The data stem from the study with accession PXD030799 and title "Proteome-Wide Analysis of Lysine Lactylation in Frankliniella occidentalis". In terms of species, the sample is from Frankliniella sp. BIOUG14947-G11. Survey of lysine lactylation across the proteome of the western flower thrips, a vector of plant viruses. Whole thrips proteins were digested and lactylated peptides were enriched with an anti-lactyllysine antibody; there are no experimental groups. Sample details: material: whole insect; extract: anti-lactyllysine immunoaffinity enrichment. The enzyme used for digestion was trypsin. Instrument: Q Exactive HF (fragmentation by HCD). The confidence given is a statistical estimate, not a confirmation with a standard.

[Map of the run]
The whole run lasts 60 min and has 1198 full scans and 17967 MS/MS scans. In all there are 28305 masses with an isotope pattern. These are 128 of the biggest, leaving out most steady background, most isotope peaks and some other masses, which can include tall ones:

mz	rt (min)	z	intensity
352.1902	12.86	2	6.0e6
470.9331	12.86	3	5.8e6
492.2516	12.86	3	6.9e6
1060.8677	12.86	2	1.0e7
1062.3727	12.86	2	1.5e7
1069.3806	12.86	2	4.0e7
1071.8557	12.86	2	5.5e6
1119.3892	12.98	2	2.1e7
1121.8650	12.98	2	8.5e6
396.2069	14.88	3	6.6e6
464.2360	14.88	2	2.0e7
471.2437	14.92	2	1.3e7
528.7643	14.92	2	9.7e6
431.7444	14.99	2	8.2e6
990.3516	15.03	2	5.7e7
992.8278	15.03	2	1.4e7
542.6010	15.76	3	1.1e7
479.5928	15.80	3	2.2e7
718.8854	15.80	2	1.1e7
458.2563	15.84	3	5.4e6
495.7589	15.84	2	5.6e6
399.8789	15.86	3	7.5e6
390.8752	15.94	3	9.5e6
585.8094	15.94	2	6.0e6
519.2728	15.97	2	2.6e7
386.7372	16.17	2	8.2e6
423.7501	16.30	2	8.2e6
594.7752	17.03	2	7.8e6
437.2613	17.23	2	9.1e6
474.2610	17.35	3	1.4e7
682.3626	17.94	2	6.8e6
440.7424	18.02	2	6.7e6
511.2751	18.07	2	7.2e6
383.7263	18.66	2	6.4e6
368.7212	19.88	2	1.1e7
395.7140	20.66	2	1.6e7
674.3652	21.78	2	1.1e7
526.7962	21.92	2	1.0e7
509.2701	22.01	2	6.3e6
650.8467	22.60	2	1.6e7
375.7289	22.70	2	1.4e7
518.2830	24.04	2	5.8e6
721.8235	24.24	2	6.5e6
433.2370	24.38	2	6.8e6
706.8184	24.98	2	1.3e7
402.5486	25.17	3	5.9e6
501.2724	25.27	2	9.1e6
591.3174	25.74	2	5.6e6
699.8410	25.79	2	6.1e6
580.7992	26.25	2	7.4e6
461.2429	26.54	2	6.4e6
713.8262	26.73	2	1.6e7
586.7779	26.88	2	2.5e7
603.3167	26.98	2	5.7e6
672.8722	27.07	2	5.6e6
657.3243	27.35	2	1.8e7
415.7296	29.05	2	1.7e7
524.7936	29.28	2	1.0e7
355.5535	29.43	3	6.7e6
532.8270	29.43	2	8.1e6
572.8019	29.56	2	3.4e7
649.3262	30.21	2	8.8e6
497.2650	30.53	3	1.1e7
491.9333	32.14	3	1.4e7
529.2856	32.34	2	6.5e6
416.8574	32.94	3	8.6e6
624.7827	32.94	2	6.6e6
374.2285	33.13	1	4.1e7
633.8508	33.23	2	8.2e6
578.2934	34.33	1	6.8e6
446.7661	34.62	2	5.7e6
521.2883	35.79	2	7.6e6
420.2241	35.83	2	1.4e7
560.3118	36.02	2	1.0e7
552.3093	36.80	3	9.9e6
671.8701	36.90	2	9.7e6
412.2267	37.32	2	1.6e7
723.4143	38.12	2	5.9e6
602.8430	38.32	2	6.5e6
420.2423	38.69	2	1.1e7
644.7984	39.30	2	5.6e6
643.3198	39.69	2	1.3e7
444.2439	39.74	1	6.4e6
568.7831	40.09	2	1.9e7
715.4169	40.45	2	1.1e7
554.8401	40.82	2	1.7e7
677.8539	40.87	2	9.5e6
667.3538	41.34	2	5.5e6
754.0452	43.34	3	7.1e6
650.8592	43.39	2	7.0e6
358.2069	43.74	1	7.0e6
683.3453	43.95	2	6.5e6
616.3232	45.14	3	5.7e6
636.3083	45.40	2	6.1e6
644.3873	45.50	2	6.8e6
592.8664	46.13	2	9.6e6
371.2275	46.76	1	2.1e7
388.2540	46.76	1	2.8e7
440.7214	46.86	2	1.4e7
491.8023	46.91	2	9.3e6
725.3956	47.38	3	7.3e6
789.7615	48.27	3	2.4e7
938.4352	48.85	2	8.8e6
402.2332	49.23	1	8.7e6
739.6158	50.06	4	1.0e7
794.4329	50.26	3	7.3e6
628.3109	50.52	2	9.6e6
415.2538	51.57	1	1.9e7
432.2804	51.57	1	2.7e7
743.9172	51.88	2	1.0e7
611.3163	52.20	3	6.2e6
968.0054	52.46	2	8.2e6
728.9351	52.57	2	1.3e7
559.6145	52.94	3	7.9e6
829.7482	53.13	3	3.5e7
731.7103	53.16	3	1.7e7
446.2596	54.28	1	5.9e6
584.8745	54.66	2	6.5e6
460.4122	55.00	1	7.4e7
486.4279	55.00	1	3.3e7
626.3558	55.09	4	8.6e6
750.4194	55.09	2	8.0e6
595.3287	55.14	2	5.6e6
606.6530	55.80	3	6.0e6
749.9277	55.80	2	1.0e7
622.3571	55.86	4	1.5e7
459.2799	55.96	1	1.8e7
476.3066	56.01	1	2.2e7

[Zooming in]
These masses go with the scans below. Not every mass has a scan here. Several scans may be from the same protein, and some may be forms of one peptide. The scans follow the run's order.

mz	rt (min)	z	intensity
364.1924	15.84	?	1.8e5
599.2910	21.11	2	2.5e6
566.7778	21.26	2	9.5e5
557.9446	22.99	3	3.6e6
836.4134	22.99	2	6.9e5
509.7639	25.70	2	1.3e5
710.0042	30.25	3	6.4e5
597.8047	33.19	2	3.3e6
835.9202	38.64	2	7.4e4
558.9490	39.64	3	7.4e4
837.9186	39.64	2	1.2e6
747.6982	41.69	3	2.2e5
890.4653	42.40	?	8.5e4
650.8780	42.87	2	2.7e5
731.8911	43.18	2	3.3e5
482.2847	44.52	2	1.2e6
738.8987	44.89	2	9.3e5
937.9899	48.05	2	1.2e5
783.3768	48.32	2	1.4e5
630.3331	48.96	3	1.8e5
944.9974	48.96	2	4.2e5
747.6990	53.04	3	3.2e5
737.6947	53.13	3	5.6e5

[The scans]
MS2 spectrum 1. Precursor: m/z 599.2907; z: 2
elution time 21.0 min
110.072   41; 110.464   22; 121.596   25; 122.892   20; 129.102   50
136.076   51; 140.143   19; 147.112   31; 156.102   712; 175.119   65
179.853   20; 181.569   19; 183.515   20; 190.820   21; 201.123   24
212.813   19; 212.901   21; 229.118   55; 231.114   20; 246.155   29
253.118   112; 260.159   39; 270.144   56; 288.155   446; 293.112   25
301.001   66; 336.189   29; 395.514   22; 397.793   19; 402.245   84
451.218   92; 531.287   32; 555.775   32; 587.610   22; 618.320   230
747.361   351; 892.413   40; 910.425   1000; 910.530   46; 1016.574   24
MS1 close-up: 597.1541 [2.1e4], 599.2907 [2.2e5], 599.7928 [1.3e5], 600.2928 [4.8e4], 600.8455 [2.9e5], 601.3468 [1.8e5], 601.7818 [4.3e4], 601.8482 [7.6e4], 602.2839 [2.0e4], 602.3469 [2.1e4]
Candidate peptides:
1. SK(lac)YESEGVAR (90%)
Marked peaks:
110.072   41 ?; 110.464   22 ?; 121.596   25 ?; 122.892   20 ?; 129.102   50 ?
136.076   51 imm Y; 140.143   19 ?; 147.112   31 ?; 156.102   712 ?; 175.119   65 y1
179.853   20 ?; 181.569   19 ?; 183.515   20 ?; 190.820   21 ?; 201.123   24 ?
212.813   19 ?; 212.901   21 ?; 229.118   55 ?; 231.114   20 ?; 246.155   29 y2
253.118   112 ?; 260.159   39 a2; 270.144   56 b2-H2O; 288.155   446 b2; 293.112   25 internal YE
301.001   66 ?; 336.189   29 ?; 395.514   22 ?; 397.793   19 ?; 402.245   84 y4
451.218   92 b3; 531.287   32 y5; 555.775   32 y9++; 587.610   22 ?; 618.320   230 y6
747.361   351 y7; 892.413   40 y8-H2O; 910.425   1000 y8; 910.530   46 ?; 1016.574   24 ?

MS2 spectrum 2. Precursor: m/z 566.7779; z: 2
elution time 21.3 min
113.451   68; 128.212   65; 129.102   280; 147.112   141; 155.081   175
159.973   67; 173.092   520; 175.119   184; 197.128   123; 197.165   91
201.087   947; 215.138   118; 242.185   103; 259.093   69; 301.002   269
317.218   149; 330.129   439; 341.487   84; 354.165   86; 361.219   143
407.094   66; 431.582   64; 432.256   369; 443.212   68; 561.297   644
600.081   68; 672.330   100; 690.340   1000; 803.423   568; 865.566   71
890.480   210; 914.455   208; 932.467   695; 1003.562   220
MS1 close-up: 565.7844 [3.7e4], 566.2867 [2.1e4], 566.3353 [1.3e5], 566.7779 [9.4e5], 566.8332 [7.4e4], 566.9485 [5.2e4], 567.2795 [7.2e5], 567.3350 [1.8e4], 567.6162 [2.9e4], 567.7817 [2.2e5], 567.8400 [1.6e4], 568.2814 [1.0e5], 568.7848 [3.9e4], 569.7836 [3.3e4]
Candidate peptides:
1. AEELEEAK(cm)R (75%)
Marked peaks:
113.451   68 ?; 128.212   65 ?; 129.102   280 ?; 147.112   141 ?; 155.081   175 ?
159.973   67 ?; 173.092   520 a2; 175.119   184 y1; 197.128   123 ?; 197.165   91 ?
201.087   947 b2; 215.138   118 ?; 242.185   103 ?; 259.093   69 internal EE; 301.002   269 ?
317.218   149 ?; 330.129   439 b3; 341.487   84 ?; 354.165   86 ?; 361.219   143 y2
407.094   66 ?; 431.582   64 ?; 432.256   369 y3; 443.212   68 b4; 561.297   644 y4
600.081   68 ?; 672.330   100 y5-H2O; 690.340   1000 y5; 803.423   568 y6; 865.566   71 ?
890.480   210 ?; 914.455   208 y7-H2O; 932.467   695 y7; 1003.562   220 ?

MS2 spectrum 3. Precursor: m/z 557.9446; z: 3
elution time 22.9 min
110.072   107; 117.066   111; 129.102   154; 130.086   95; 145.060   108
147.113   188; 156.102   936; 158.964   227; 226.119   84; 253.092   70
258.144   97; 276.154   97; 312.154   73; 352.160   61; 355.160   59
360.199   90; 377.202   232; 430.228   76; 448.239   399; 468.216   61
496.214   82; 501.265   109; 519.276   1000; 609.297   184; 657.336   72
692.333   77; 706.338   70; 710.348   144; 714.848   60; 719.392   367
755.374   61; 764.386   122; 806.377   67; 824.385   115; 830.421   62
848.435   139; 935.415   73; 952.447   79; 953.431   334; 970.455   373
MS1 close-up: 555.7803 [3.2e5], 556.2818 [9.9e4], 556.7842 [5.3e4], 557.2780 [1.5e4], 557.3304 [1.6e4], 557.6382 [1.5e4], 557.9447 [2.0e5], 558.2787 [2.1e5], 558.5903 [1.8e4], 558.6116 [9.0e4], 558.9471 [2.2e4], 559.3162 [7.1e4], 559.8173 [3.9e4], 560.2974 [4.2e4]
Candidate peptides:
1. GSVDHLTNEK(lac)AATEK (90%)
Marked peaks:
110.072   107 imm H; 117.066   111 a2; 129.102   154 y1-H2O; 130.086   95 y1-NH3; 145.060   108 b2
147.113   188 y1; 156.102   936 ?; 158.964   227 ?; 226.119   84 b3-H2O; 253.092   70 internal DH
258.144   97 y2-H2O; 276.154   97 y2; 312.154   73 ?; 352.160   61 internal VDH; 355.160   59 ?
360.199   90 y6++; 377.202   232 y3; 430.228   76 y4-H2O; 448.239   399 y4; 468.216   61 b9-H2O++
496.214   82 b5; 501.265   109 y5-H2O; 519.276   1000 y5; 609.297   184 b6; 657.336   72 y11++
692.333   77 b7-H2O; 706.338   70 y12-NH3++; 710.348   144 b7; 714.848   60 y12++; 719.392   367 y6
755.374   61 y13-H2O++; 764.386   122 y13++; 806.377   67 b8-H2O; 824.385   115 b8; 830.421   62 y7-H2O
848.435   139 y7; 935.415   73 b9-H2O; 952.447   79 ?; 953.431   334 b9; 970.455   373 ?

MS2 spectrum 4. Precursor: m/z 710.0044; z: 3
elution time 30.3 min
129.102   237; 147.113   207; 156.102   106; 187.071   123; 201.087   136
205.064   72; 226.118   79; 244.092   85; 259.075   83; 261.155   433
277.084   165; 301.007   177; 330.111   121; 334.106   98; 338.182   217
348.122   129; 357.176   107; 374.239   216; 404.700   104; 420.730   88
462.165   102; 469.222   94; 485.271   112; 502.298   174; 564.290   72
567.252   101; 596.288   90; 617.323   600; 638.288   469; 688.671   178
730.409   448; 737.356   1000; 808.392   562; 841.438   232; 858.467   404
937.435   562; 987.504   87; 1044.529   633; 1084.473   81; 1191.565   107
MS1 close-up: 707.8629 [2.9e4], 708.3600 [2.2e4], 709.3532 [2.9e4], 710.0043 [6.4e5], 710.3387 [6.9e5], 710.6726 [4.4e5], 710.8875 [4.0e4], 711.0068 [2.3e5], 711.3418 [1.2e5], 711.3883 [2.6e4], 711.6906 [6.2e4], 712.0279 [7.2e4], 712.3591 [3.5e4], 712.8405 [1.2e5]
Candidate peptides:
1. K(lac)HNDAVAEM(ox)GEQIDQLNK (90%)
Marked peaks:
129.102   237 y1-H2O; 147.113   207 y1; 156.102   106 ?; 187.071   123 internal DA; 201.087   136 internal AE
205.064   72 internal M(ox)G; 226.118   79 ?; 244.092   85 internal DQ; 259.075   83 internal EM(ox)-H2O; 261.155   433 y2
277.084   165 internal EM(ox); 301.007   177 ?; 330.111   121 internal AEM(ox)-H2O; 334.106   98 internal EM(ox)G; 338.182   217 b2
348.122   129 internal AEM(ox); 357.176   107 internal QID; 374.239   216 y3; 404.700   104 b7++; 420.730   88 y7-H2O++
462.165   102 internal M(ox)GEQ; 469.222   94 b8++; 485.271   112 y4-NH3; 502.298   174 y4; 564.290   72 y10-CH4SO++
567.252   101 b4; 596.288   90 y10++; 617.323   600 y5; 638.288   469 b5; 688.671   178 parent-CH4SO+++
730.409   448 y6; 737.356   1000 b6; 808.392   562 b7; 841.438   232 y7-NH3; 858.467   404 y7
937.435   562 b8; 987.504   87 y8; 1044.529   633 y9; 1084.473   81 b9; 1191.565   107 y10

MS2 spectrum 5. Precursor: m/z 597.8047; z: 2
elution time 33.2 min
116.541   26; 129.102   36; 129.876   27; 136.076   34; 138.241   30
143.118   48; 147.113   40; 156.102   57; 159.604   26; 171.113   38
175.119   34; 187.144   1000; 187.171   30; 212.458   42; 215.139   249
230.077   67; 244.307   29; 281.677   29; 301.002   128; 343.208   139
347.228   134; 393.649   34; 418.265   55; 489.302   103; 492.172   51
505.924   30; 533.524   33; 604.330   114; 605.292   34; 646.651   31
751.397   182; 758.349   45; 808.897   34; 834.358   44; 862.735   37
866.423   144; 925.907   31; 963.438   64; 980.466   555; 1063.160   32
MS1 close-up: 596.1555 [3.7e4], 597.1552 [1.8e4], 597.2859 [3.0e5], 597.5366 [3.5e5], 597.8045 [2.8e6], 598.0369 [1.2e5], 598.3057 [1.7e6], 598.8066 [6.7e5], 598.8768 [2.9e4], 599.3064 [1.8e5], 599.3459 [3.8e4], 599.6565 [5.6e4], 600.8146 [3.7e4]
Candidate peptides:
1. TLNDFDAAK(lac)K (90%)
Marked peaks:
116.541   26 ?; 129.102   36 y1-H2O; 129.876   27 ?; 136.076   34 ?; 138.241   30 ?
143.118   48 ?; 147.113   40 y1; 156.102   57 ?; 159.604   26 ?; 171.113   38 ?
175.119   34 ?; 187.144   1000 a2; 187.171   30 ?; 212.458   42 ?; 215.139   249 b2
230.077   67 internal ND; 244.307   29 ?; 281.677   29 ?; 301.002   128 ?; 343.208   139 ?
347.228   134 y2; 393.649   34 ?; 418.265   55 y3; 489.302   103 y4; 492.172   51 internal NDFD
505.924   30 ?; 533.524   33 ?; 604.330   114 y5; 605.292   34 ?; 646.651   31 ?
751.397   182 y6; 758.349   45 ?; 808.897   34 ?; 834.358   44 ?; 862.735   37 ?
866.423   144 y7; 925.907   31 ?; 963.438   64 y8-NH3; 980.466   555 y8; 1063.160   32 ?

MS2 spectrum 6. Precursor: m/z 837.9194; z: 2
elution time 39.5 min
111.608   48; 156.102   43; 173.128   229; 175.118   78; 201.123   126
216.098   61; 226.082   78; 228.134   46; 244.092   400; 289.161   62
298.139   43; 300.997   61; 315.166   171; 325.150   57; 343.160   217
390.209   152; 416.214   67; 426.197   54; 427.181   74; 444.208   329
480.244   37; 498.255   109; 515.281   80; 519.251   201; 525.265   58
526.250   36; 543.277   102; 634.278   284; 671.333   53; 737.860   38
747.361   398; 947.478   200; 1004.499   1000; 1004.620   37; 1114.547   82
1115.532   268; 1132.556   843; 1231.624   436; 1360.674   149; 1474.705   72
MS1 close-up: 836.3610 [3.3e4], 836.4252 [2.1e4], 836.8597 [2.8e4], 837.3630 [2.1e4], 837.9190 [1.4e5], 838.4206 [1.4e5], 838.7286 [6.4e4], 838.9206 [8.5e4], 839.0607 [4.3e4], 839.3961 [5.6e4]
Candidate peptides:
1. SLNEVQGK(lac)LDETNR (90%)
Marked peaks:
111.608   48 ?; 156.102   43 ?; 173.128   229 a2; 175.118   78 y1; 201.123   126 b2
216.098   61 internal TN; 226.082   78 internal NE-H2O; 228.134   46 internal LN; 244.092   400 internal NE; 289.161   62 y2
298.139   43 b3-NH3; 300.997   61 ?; 315.166   171 b3; 325.150   57 internal NEV-H2O; 343.160   217 internal NEV
390.209   152 y3; 416.214   67 a4; 426.197   54 b4-H2O; 427.181   74 b4-NH3; 444.208   329 b4
480.244   37 ?; 498.255   109 ?; 515.281   80 a5; 519.251   201 y4; 525.265   58 b5-H2O
526.250   36 b5-NH3; 543.277   102 b5; 634.278   284 y5; 671.333   53 b6; 737.860   38 y12++
747.361   398 y6; 947.478   200 y7; 1004.499   1000 y8; 1004.620   37 ?; 1114.547   82 y9-H2O
1115.532   268 y9-NH3; 1132.556   843 y9; 1231.624   436 y10; 1360.674   149 y11; 1474.705   72 y12

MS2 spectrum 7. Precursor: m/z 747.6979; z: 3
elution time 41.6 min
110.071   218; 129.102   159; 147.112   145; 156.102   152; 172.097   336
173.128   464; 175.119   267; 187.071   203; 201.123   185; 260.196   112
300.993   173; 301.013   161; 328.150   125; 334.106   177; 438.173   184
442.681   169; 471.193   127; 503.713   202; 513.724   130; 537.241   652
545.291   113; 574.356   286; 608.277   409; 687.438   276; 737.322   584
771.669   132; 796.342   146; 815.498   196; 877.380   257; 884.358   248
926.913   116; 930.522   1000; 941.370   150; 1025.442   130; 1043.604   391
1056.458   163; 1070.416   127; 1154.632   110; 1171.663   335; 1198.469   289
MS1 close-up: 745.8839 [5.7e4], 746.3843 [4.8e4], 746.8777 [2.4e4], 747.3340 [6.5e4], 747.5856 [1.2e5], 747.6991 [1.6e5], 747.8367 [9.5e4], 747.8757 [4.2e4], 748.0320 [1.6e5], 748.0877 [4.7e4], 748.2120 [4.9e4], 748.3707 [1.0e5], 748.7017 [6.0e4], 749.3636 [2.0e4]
Candidate peptides:
1. HNDAVAEM(ox)GEQIDQLNK(lac)LK (90%)
Marked peaks:
110.071   218 imm H; 129.102   159 y1-H2O; 147.112   145 y1; 156.102   152 ?; 172.097   336 ?
173.128   464 ?; 175.119   267 ?; 187.071   203 internal DA; 201.123   185 ?; 260.196   112 y2
300.993   173 ?; 301.013   161 ?; 328.150   125 ?; 334.106   177 internal EM(ox)G; 438.173   184 b4
442.681   169 b8++; 471.193   127 b9++; 503.713   202 ?; 513.724   130 ?; 537.241   652 b5
545.291   113 ?; 574.356   286 y4; 608.277   409 b6; 687.438   276 y5; 737.322   584 b7
771.669   132 ?; 796.342   146 ?; 815.498   196 y6; 877.380   257 b9-CH4SO; 884.358   248 b8
926.913   116 ?; 930.522   1000 y7; 941.370   150 b9; 1025.442   130 ?; 1043.604   391 y8
1056.458   163 ?; 1070.416   127 b10; 1154.632   110 y9-NH3; 1171.663   335 y9; 1198.469   289 b11

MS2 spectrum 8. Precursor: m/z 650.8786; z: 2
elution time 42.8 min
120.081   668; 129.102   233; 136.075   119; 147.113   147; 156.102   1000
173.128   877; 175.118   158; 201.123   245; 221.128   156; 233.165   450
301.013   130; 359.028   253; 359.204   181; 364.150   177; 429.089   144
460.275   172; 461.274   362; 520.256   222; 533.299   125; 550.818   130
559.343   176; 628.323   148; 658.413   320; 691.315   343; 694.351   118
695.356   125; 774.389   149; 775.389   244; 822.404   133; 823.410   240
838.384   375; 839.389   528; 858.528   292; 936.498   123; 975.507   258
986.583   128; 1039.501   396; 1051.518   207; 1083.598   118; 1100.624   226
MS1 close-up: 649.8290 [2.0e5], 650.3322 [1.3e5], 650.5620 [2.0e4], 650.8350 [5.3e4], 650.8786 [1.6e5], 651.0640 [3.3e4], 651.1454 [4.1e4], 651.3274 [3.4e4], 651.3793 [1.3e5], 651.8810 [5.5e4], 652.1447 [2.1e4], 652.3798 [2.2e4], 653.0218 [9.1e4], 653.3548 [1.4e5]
Candidate peptides:
1. SLNQK(lac)VVALEK (90%)
Marked peaks:
120.081   668 ?; 129.102   233 y1-H2O; 136.075   119 ?; 147.113   147 y1; 156.102   1000 ?
173.128   877 a2; 175.118   158 ?; 201.123   245 b2; 221.128   156 ?; 233.165   450 ?
301.013   130 ?; 359.028   253 ?; 359.204   181 ?; 364.150   177 ?; 429.089   144 ?
460.275   172 y4; 461.274   362 ?; 520.256   222 ?; 533.299   125 ?; 550.818   130 y9++
559.343   176 y5; 628.323   148 ?; 658.413   320 y6; 691.315   343 ?; 694.351   118 ?
695.356   125 ?; 774.389   149 ?; 775.389   244 ?; 822.404   133 ?; 823.410   240 ?
838.384   375 ?; 839.389   528 ?; 858.528   292 y7; 936.498   123 ?; 975.507   258 ?
986.583   128 y8; 1039.501   396 ?; 1051.518   207 ?; 1083.598   118 y9-NH3; 1100.624   226 y9

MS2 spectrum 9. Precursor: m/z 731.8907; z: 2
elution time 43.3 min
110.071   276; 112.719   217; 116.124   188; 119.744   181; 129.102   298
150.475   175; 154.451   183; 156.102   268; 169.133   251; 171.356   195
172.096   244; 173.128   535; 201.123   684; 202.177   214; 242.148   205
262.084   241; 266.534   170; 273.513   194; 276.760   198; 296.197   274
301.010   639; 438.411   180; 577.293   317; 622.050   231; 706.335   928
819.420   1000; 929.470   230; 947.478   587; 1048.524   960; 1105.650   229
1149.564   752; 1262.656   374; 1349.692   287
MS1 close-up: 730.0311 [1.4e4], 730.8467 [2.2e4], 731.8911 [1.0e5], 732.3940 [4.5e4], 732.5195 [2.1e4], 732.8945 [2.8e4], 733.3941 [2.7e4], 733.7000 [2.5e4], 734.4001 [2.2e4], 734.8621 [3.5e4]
Candidate peptides:
1. ISLTTQLEDTK(cm)R (70%)
Marked peaks:
110.071   276 ?; 112.719   217 ?; 116.124   188 ?; 119.744   181 ?; 129.102   298 ?
150.475   175 ?; 154.451   183 ?; 156.102   268 ?; 169.133   251 ?; 171.356   195 ?
172.096   244 ?; 173.128   535 a2; 201.123   684 b2; 202.177   214 ?; 242.148   205 internal QL
262.084   241 ?; 266.534   170 ?; 273.513   194 ?; 276.760   198 ?; 296.197   274 b3-H2O
301.010   639 ?; 438.411   180 ?; 577.293   317 y4; 622.050   231 ?; 706.335   928 y5
819.420   1000 y6; 929.470   230 y7-H2O; 947.478   587 y7; 1048.524   960 y8; 1105.650   229 ?
1149.564   752 y9; 1262.656   374 y10; 1349.692   287 y11

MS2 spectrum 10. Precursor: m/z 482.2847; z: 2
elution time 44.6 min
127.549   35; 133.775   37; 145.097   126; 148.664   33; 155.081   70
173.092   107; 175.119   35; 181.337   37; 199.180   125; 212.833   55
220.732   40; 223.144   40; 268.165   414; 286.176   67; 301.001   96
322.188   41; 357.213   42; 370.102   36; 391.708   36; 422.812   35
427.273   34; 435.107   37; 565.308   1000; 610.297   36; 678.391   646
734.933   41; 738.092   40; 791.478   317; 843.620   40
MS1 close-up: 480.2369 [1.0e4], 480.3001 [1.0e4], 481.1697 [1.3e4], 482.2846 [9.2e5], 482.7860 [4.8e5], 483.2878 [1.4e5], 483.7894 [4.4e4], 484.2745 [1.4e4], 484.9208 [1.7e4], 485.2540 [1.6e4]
Candidate peptides:
1. ATLLGK(cm)FR (75%)
Marked peaks:
127.549   35 ?; 133.775   37 ?; 145.097   126 a2; 148.664   33 ?; 155.081   70 b2-H2O
173.092   107 b2; 175.119   35 y1; 181.337   37 ?; 199.180   125 ?; 212.833   55 ?
220.732   40 ?; 223.144   40 ?; 268.165   414 b3-H2O; 286.176   67 b3; 301.001   96 ?
322.188   41 y2; 357.213   42 internal LGK(cm); 370.102   36 ?; 391.708   36 ?; 422.812   35 ?
427.273   34 ?; 435.107   37 ?; 565.308   1000 y4; 610.297   36 ?; 678.391   646 y5
734.933   41 ?; 738.092   40 ?; 791.478   317 y6; 843.620   40 ?

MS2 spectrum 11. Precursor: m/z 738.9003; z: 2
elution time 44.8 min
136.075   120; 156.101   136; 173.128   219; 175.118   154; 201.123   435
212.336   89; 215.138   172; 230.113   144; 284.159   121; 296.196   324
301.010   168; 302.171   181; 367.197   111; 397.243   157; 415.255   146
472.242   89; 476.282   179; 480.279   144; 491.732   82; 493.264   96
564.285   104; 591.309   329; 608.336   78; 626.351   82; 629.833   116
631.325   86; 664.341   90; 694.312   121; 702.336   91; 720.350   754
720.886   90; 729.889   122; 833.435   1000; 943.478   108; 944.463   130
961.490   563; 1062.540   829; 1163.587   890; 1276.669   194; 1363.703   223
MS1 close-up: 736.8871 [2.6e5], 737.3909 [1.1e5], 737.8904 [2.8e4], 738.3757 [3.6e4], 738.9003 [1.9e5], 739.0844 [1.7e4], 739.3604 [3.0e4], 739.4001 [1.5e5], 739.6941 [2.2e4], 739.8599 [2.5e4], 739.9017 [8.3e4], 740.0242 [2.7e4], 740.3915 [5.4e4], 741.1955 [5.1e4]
Candidate peptides:
1. ISLTTQLEDTK(lac)R (90%)
Marked peaks:
136.075   120 ?; 156.101   136 ?; 173.128   219 a2; 175.118   154 y1; 201.123   435 b2
212.336   89 ?; 215.138   172 internal LT; 230.113   144 internal TQ; 284.159   121 internal TK(lac)-H2O; 296.196   324 b3-H2O
301.010   168 ?; 302.171   181 internal TK(lac); 367.197   111 ?; 397.243   157 b4-H2O; 415.255   146 b4
472.242   89 y7-H2O++; 476.282   179 y3; 480.279   144 ?; 491.732   82 ?; 493.264   96 ?
564.285   104 ?; 591.309   329 y4; 608.336   78 ?; 626.351   82 b6-H2O; 629.833   116 y10-H2O++
631.325   86 ?; 664.341   90 ?; 694.312   121 ?; 702.336   91 y5-H2O; 720.350   754 y5
720.886   90 ?; 729.889   122 parent-H2O++; 833.435   1000 y6; 943.478   108 y7-H2O; 944.463   130 y7-NH3
961.490   563 y7; 1062.540   829 y8; 1163.587   890 y9; 1276.669   194 y10; 1363.703   223 y11

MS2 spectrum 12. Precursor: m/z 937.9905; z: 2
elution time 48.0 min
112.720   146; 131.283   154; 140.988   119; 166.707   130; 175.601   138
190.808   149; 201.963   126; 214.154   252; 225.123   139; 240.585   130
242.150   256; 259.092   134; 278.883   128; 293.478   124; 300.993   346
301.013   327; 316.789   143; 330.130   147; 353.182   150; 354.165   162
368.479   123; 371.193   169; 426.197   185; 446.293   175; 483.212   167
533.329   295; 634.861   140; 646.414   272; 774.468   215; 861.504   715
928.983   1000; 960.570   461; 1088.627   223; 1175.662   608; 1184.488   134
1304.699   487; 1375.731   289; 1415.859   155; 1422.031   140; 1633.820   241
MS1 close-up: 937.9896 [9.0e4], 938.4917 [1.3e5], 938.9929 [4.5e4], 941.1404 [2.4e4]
Candidate peptides:
1. QLEEAESQVSQLSK(cm)LK (70%)
Marked peaks:
112.720   146 ?; 131.283   154 ?; 140.988   119 ?; 166.707   130 ?; 175.601   138 ?
190.808   149 ?; 201.963   126 ?; 214.154   252 a2; 225.123   139 b2-NH3; 240.585   130 ?
242.150   256 b2; 259.092   134 internal EE; 278.883   128 ?; 293.478   124 ?; 300.993   346 ?
301.013   327 ?; 316.789   143 ?; 330.130   147 internal EEA; 353.182   150 b3-H2O; 354.165   162 b3-NH3
368.479   123 ?; 371.193   169 b3; 426.197   185 ?; 446.293   175 y3; 483.212   167 b4-NH3
533.329   295 y4; 634.861   140 ?; 646.414   272 y5; 774.468   215 y6; 861.504   715 y7
928.983   1000 parent-H2O++; 960.570   461 y8; 1088.627   223 y9; 1175.662   608 y10; 1184.488   134 ?
1304.699   487 y11; 1375.731   289 y12; 1415.859   155 ?; 1422.031   140 ?; 1633.820   241 y14

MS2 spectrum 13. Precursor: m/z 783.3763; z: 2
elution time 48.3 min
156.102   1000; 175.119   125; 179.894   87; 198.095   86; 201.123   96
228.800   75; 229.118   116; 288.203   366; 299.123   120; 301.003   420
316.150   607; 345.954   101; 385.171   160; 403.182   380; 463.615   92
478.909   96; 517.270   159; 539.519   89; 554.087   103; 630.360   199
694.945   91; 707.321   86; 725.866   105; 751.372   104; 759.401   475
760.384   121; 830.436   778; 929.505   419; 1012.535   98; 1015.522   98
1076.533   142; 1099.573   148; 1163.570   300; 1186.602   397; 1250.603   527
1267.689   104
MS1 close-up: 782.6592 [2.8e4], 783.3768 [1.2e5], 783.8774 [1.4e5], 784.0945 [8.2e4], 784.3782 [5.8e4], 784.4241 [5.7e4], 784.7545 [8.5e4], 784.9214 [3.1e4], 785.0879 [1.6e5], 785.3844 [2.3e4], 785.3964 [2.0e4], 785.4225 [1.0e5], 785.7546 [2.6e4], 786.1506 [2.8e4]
Candidate peptides:
1. DK(lac)SSM(ox)VAELNDLR (90%)
Marked peaks:
156.102   1000 ?; 175.119   125 y1; 179.894   87 ?; 198.095   86 ?; 201.123   96 internal DL-CO
228.800   75 ?; 229.118   116 internal DL; 288.203   366 y2; 299.123   120 b2-NH3; 301.003   420 ?
316.150   607 b2; 345.954   101 ?; 385.171   160 b3-H2O; 403.182   380 b3; 463.615   92 ?
478.909   96 ?; 517.270   159 y4; 539.519   89 ?; 554.087   103 ?; 630.360   199 y5
694.945   91 ?; 707.321   86 ?; 725.866   105 y12++; 751.372   104 ?; 759.401   475 y6
760.384   121 ?; 830.436   778 y7; 929.505   419 y8; 1012.535   98 y9-CH4SO; 1015.522   98 ?
1076.533   142 y9; 1099.573   148 y10-CH4SO; 1163.570   300 y10; 1186.602   397 y11-CH4SO; 1250.603   527 y11
1267.689   104 ?

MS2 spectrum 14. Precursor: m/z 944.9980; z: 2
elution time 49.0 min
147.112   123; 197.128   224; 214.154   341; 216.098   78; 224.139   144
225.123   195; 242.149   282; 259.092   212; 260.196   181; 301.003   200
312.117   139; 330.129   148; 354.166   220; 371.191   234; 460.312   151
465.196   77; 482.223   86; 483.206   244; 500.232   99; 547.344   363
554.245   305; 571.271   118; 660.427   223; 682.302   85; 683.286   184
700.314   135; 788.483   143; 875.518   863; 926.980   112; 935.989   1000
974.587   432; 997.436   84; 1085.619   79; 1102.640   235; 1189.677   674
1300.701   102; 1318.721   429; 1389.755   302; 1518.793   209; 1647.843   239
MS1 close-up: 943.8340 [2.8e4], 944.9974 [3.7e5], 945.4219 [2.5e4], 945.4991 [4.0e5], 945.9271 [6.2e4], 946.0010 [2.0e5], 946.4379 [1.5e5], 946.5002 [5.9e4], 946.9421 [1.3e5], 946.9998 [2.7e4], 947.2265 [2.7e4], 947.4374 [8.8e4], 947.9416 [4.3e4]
Candidate peptides:
1. QLEEAESQVSQLSK(lac)LK (90%)
Marked peaks:
147.112   123 y1; 197.128   224 ?; 214.154   341 a2; 216.098   78 internal SQ; 224.139   144 b2-H2O
225.123   195 b2-NH3; 242.149   282 b2; 259.092   212 internal EE; 260.196   181 y2; 301.003   200 ?
312.117   139 internal EEA-H2O; 330.129   148 internal EEA; 354.166   220 b3-NH3; 371.191   234 b3; 460.312   151 y3
465.196   77 ?; 482.223   86 b4-H2O; 483.206   244 b4-NH3; 500.232   99 b4; 547.344   363 y4
554.245   305 b5-NH3; 571.271   118 b5; 660.427   223 y5; 682.302   85 b6-H2O; 683.286   184 b6-NH3
700.314   135 b6; 788.483   143 y6; 875.518   863 y7; 926.980   112 ?; 935.989   1000 parent-H2O++
974.587   432 y8; 997.436   84 b9-NH3; 1085.619   79 y9-NH3; 1102.640   235 y9; 1189.677   674 y10
1300.701   102 y11-H2O; 1318.721   429 y11; 1389.755   302 y12; 1518.793   209 y13; 1647.843   239 y14

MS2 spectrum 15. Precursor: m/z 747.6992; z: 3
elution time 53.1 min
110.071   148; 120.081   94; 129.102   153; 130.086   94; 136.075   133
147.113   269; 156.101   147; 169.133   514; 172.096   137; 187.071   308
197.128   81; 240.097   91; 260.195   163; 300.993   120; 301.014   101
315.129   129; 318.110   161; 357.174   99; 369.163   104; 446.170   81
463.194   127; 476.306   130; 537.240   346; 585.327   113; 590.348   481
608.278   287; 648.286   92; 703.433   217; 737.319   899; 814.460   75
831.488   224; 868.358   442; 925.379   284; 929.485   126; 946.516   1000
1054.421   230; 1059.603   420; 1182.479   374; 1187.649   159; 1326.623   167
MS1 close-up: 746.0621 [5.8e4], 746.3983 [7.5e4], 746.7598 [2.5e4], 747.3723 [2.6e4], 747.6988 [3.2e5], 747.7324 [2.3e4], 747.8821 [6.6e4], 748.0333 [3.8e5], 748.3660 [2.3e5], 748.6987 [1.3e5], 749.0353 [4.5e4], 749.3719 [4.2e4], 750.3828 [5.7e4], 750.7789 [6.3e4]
Candidate peptides:
1. HNDAVAEMGEQIDQLN(deam)K(hib)LK at M+1 (70%)
2. HNDAVAEMGEQIDQ(deam)LNK(hib)LK at M+1 (20%)
Marked peaks, taking the likeliest candidate:
110.071   148 imm H; 120.081   94 ?; 129.102   153 y1-H2O; 130.086   94 y1-NH3; 136.075   133 ?
147.113   269 y1; 156.101   147 ?; 169.133   514 ?; 172.096   137 ?; 187.071   308 internal DA
197.128   81 ?; 240.097   91 ?; 260.195   163 y2; 300.993   120 ?; 301.014   101 ?
315.129   129 internal GEQ; 318.110   161 internal EMG; 357.174   99 internal QID; 369.163   104 b7++; 446.170   81 internal MGEQ
463.194   127 b9++; 476.306   130 ?; 537.240   346 b5; 585.327   113 y9-NH3++; 590.348   481 ?
608.278   287 b6; 648.286   92 b12++; 703.433   217 ?; 737.319   899 b7; 814.460   75 ?
831.488   224 ?; 868.358   442 b8; 925.379   284 b9; 929.485   126 ?; 946.516   1000 ?
1054.421   230 b10; 1059.603   420 ?; 1182.479   374 b11; 1187.649   159 ?; 1326.623   167 ?

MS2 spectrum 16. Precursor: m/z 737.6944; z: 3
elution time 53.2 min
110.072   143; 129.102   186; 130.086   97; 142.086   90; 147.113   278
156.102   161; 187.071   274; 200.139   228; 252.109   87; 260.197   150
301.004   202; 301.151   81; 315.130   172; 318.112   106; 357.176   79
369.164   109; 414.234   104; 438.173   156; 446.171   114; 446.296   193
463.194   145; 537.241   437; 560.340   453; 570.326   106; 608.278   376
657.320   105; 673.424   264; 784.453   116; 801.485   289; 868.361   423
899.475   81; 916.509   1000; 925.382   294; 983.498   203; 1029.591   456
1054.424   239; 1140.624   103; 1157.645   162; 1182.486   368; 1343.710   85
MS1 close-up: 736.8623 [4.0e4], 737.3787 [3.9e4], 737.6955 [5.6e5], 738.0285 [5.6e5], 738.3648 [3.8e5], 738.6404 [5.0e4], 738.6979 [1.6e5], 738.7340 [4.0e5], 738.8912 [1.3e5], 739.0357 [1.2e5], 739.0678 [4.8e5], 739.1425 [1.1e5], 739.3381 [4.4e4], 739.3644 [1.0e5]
Compared with scan 7, the neutral mass is about 30.01 Da lighter. Shared peaks include scan 7's b4, b5, b6, y1 and y2.
Candidate peptides:
1. HNDAVAEMGEQIDQLNK(cm)LK (75%)
Marked peaks:
110.072   143 imm H; 129.102   186 y1-H2O; 130.086   97 y1-NH3; 142.086   90 ?; 147.113   278 y1
156.102   161 ?; 187.071   274 internal DA; 200.139   228 ?; 252.109   87 b2; 260.197   150 y2
301.004   202 ?; 301.151   81 internal NK(cm); 315.130   172 internal GEQ; 318.112   106 internal EMG; 357.176   79 internal QID
369.164   109 b7++; 414.234   104 internal LNK(cm); 438.173   156 b4; 446.171   114 internal MGEQ; 446.296   193 y3
463.194   145 b9++; 537.241   437 b5; 560.340   453 y4; 570.326   106 y9-H2O++; 608.278   376 b6
657.320   105 ?; 673.424   264 y5; 784.453   116 y6-NH3; 801.485   289 y6; 868.361   423 b8
899.475   81 y7-NH3; 916.509   1000 y7; 925.382   294 b9; 983.498   203 ?; 1029.591   456 y8
1054.424   239 b10; 1140.624   103 y9-NH3; 1157.645   162 y9; 1182.486   368 b11; 1343.710   85 y11

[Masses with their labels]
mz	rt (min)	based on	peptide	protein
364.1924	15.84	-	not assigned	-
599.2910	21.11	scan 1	SK(lac)YESEGVAR	Myosin heavy chain, muscle isoform X3 (A0A9C6X1S5)
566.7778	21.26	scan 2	AEELEEAK(cm)R (uncertain)	Myosin heavy chain, muscle isoform X3 (A0A9C6X1S5), if the peptide is right
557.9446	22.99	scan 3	GSVDHLTNEK(lac)AATEK	Myosin heavy chain, muscle isoform X3 (A0A9C6X1S5)
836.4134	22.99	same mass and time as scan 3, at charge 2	GSVDHLTNEK(lac)AATEK	Myosin heavy chain, muscle isoform X3 (A0A9C6X1S5)
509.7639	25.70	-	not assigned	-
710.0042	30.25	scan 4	K(lac)HNDAVAEM(ox)GEQIDQLNK	Myosin heavy chain, muscle isoform X3 (A0A9C6X1S5)
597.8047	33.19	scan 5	TLNDFDAAK(lac)K	Myosin heavy chain, muscle isoform X3 (A0A9C6X1S5)
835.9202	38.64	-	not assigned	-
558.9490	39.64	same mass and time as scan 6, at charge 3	SLNEVQGK(lac)LDETNR	Myosin heavy chain, muscle isoform X3 (A0A9C6X1S5)
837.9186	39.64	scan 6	SLNEVQGK(lac)LDETNR	Myosin heavy chain, muscle isoform X3 (A0A9C6X1S5)
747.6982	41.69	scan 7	HNDAVAEM(ox)GEQIDQLNK(lac)LK	Myosin heavy chain, muscle isoform X3 (A0A9C6X1S5)
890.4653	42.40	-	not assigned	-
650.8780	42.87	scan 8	SLNQK(lac)VVALEK	Myosin heavy chain, muscle isoform X3 (A0A9C6X1S5)
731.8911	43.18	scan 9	ISLTTQLEDTK(cm)R (uncertain)	Myosin heavy chain, muscle isoform X3 (A0A9C6X1S5), if the peptide is right
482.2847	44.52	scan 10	ATLLGK(cm)FR (uncertain)	Myosin heavy chain, muscle isoform X3 (A0A9C6X1S5), if the peptide is right
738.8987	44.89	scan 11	ISLTTQLEDTK(lac)R	Myosin heavy chain, muscle isoform X3 (A0A9C6X1S5)
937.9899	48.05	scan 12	QLEEAESQVSQLSK(cm)LK (uncertain)	Myosin heavy chain, muscle isoform X3 (A0A9C6X1S5), if the peptide is right
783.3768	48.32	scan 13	DK(lac)SSM(ox)VAELNDLR	Myosin heavy chain, muscle isoform X3 (A0A9C6X1S5)
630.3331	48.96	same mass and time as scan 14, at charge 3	QLEEAESQVSQLSK(lac)LK	Myosin heavy chain, muscle isoform X3 (A0A9C6X1S5)
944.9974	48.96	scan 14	QLEEAESQVSQLSK(lac)LK	Myosin heavy chain, muscle isoform X3 (A0A9C6X1S5)
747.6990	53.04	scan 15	HNDAVAEMGEQIDQLN(deam)K(hib)LK at M+1 (uncertain)	Myosin heavy chain, muscle isoform X3 (A0A9C6X1S5)
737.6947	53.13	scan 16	HNDAVAEMGEQIDQLNK(cm)LK (uncertain)	Myosin heavy chain, muscle isoform X3 (A0A9C6X1S5), if the peptide is right

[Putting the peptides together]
- Scans 1, 3, 4, 5, 6, 7, 8, 11, 13, 14 and 15: 10 peptides of Myosin heavy chain, muscle isoform X3 (LOC113201709, A0A9C6X1S5, Frankliniella occidentalis). These scans cover residues 1201-1220, 1226-1253, 1261-1284, 1296-1323, 1379-1388 and 1412-1422 of its 1968 residues. Scans 2, 9, 10, 12 and 16 may belong here too.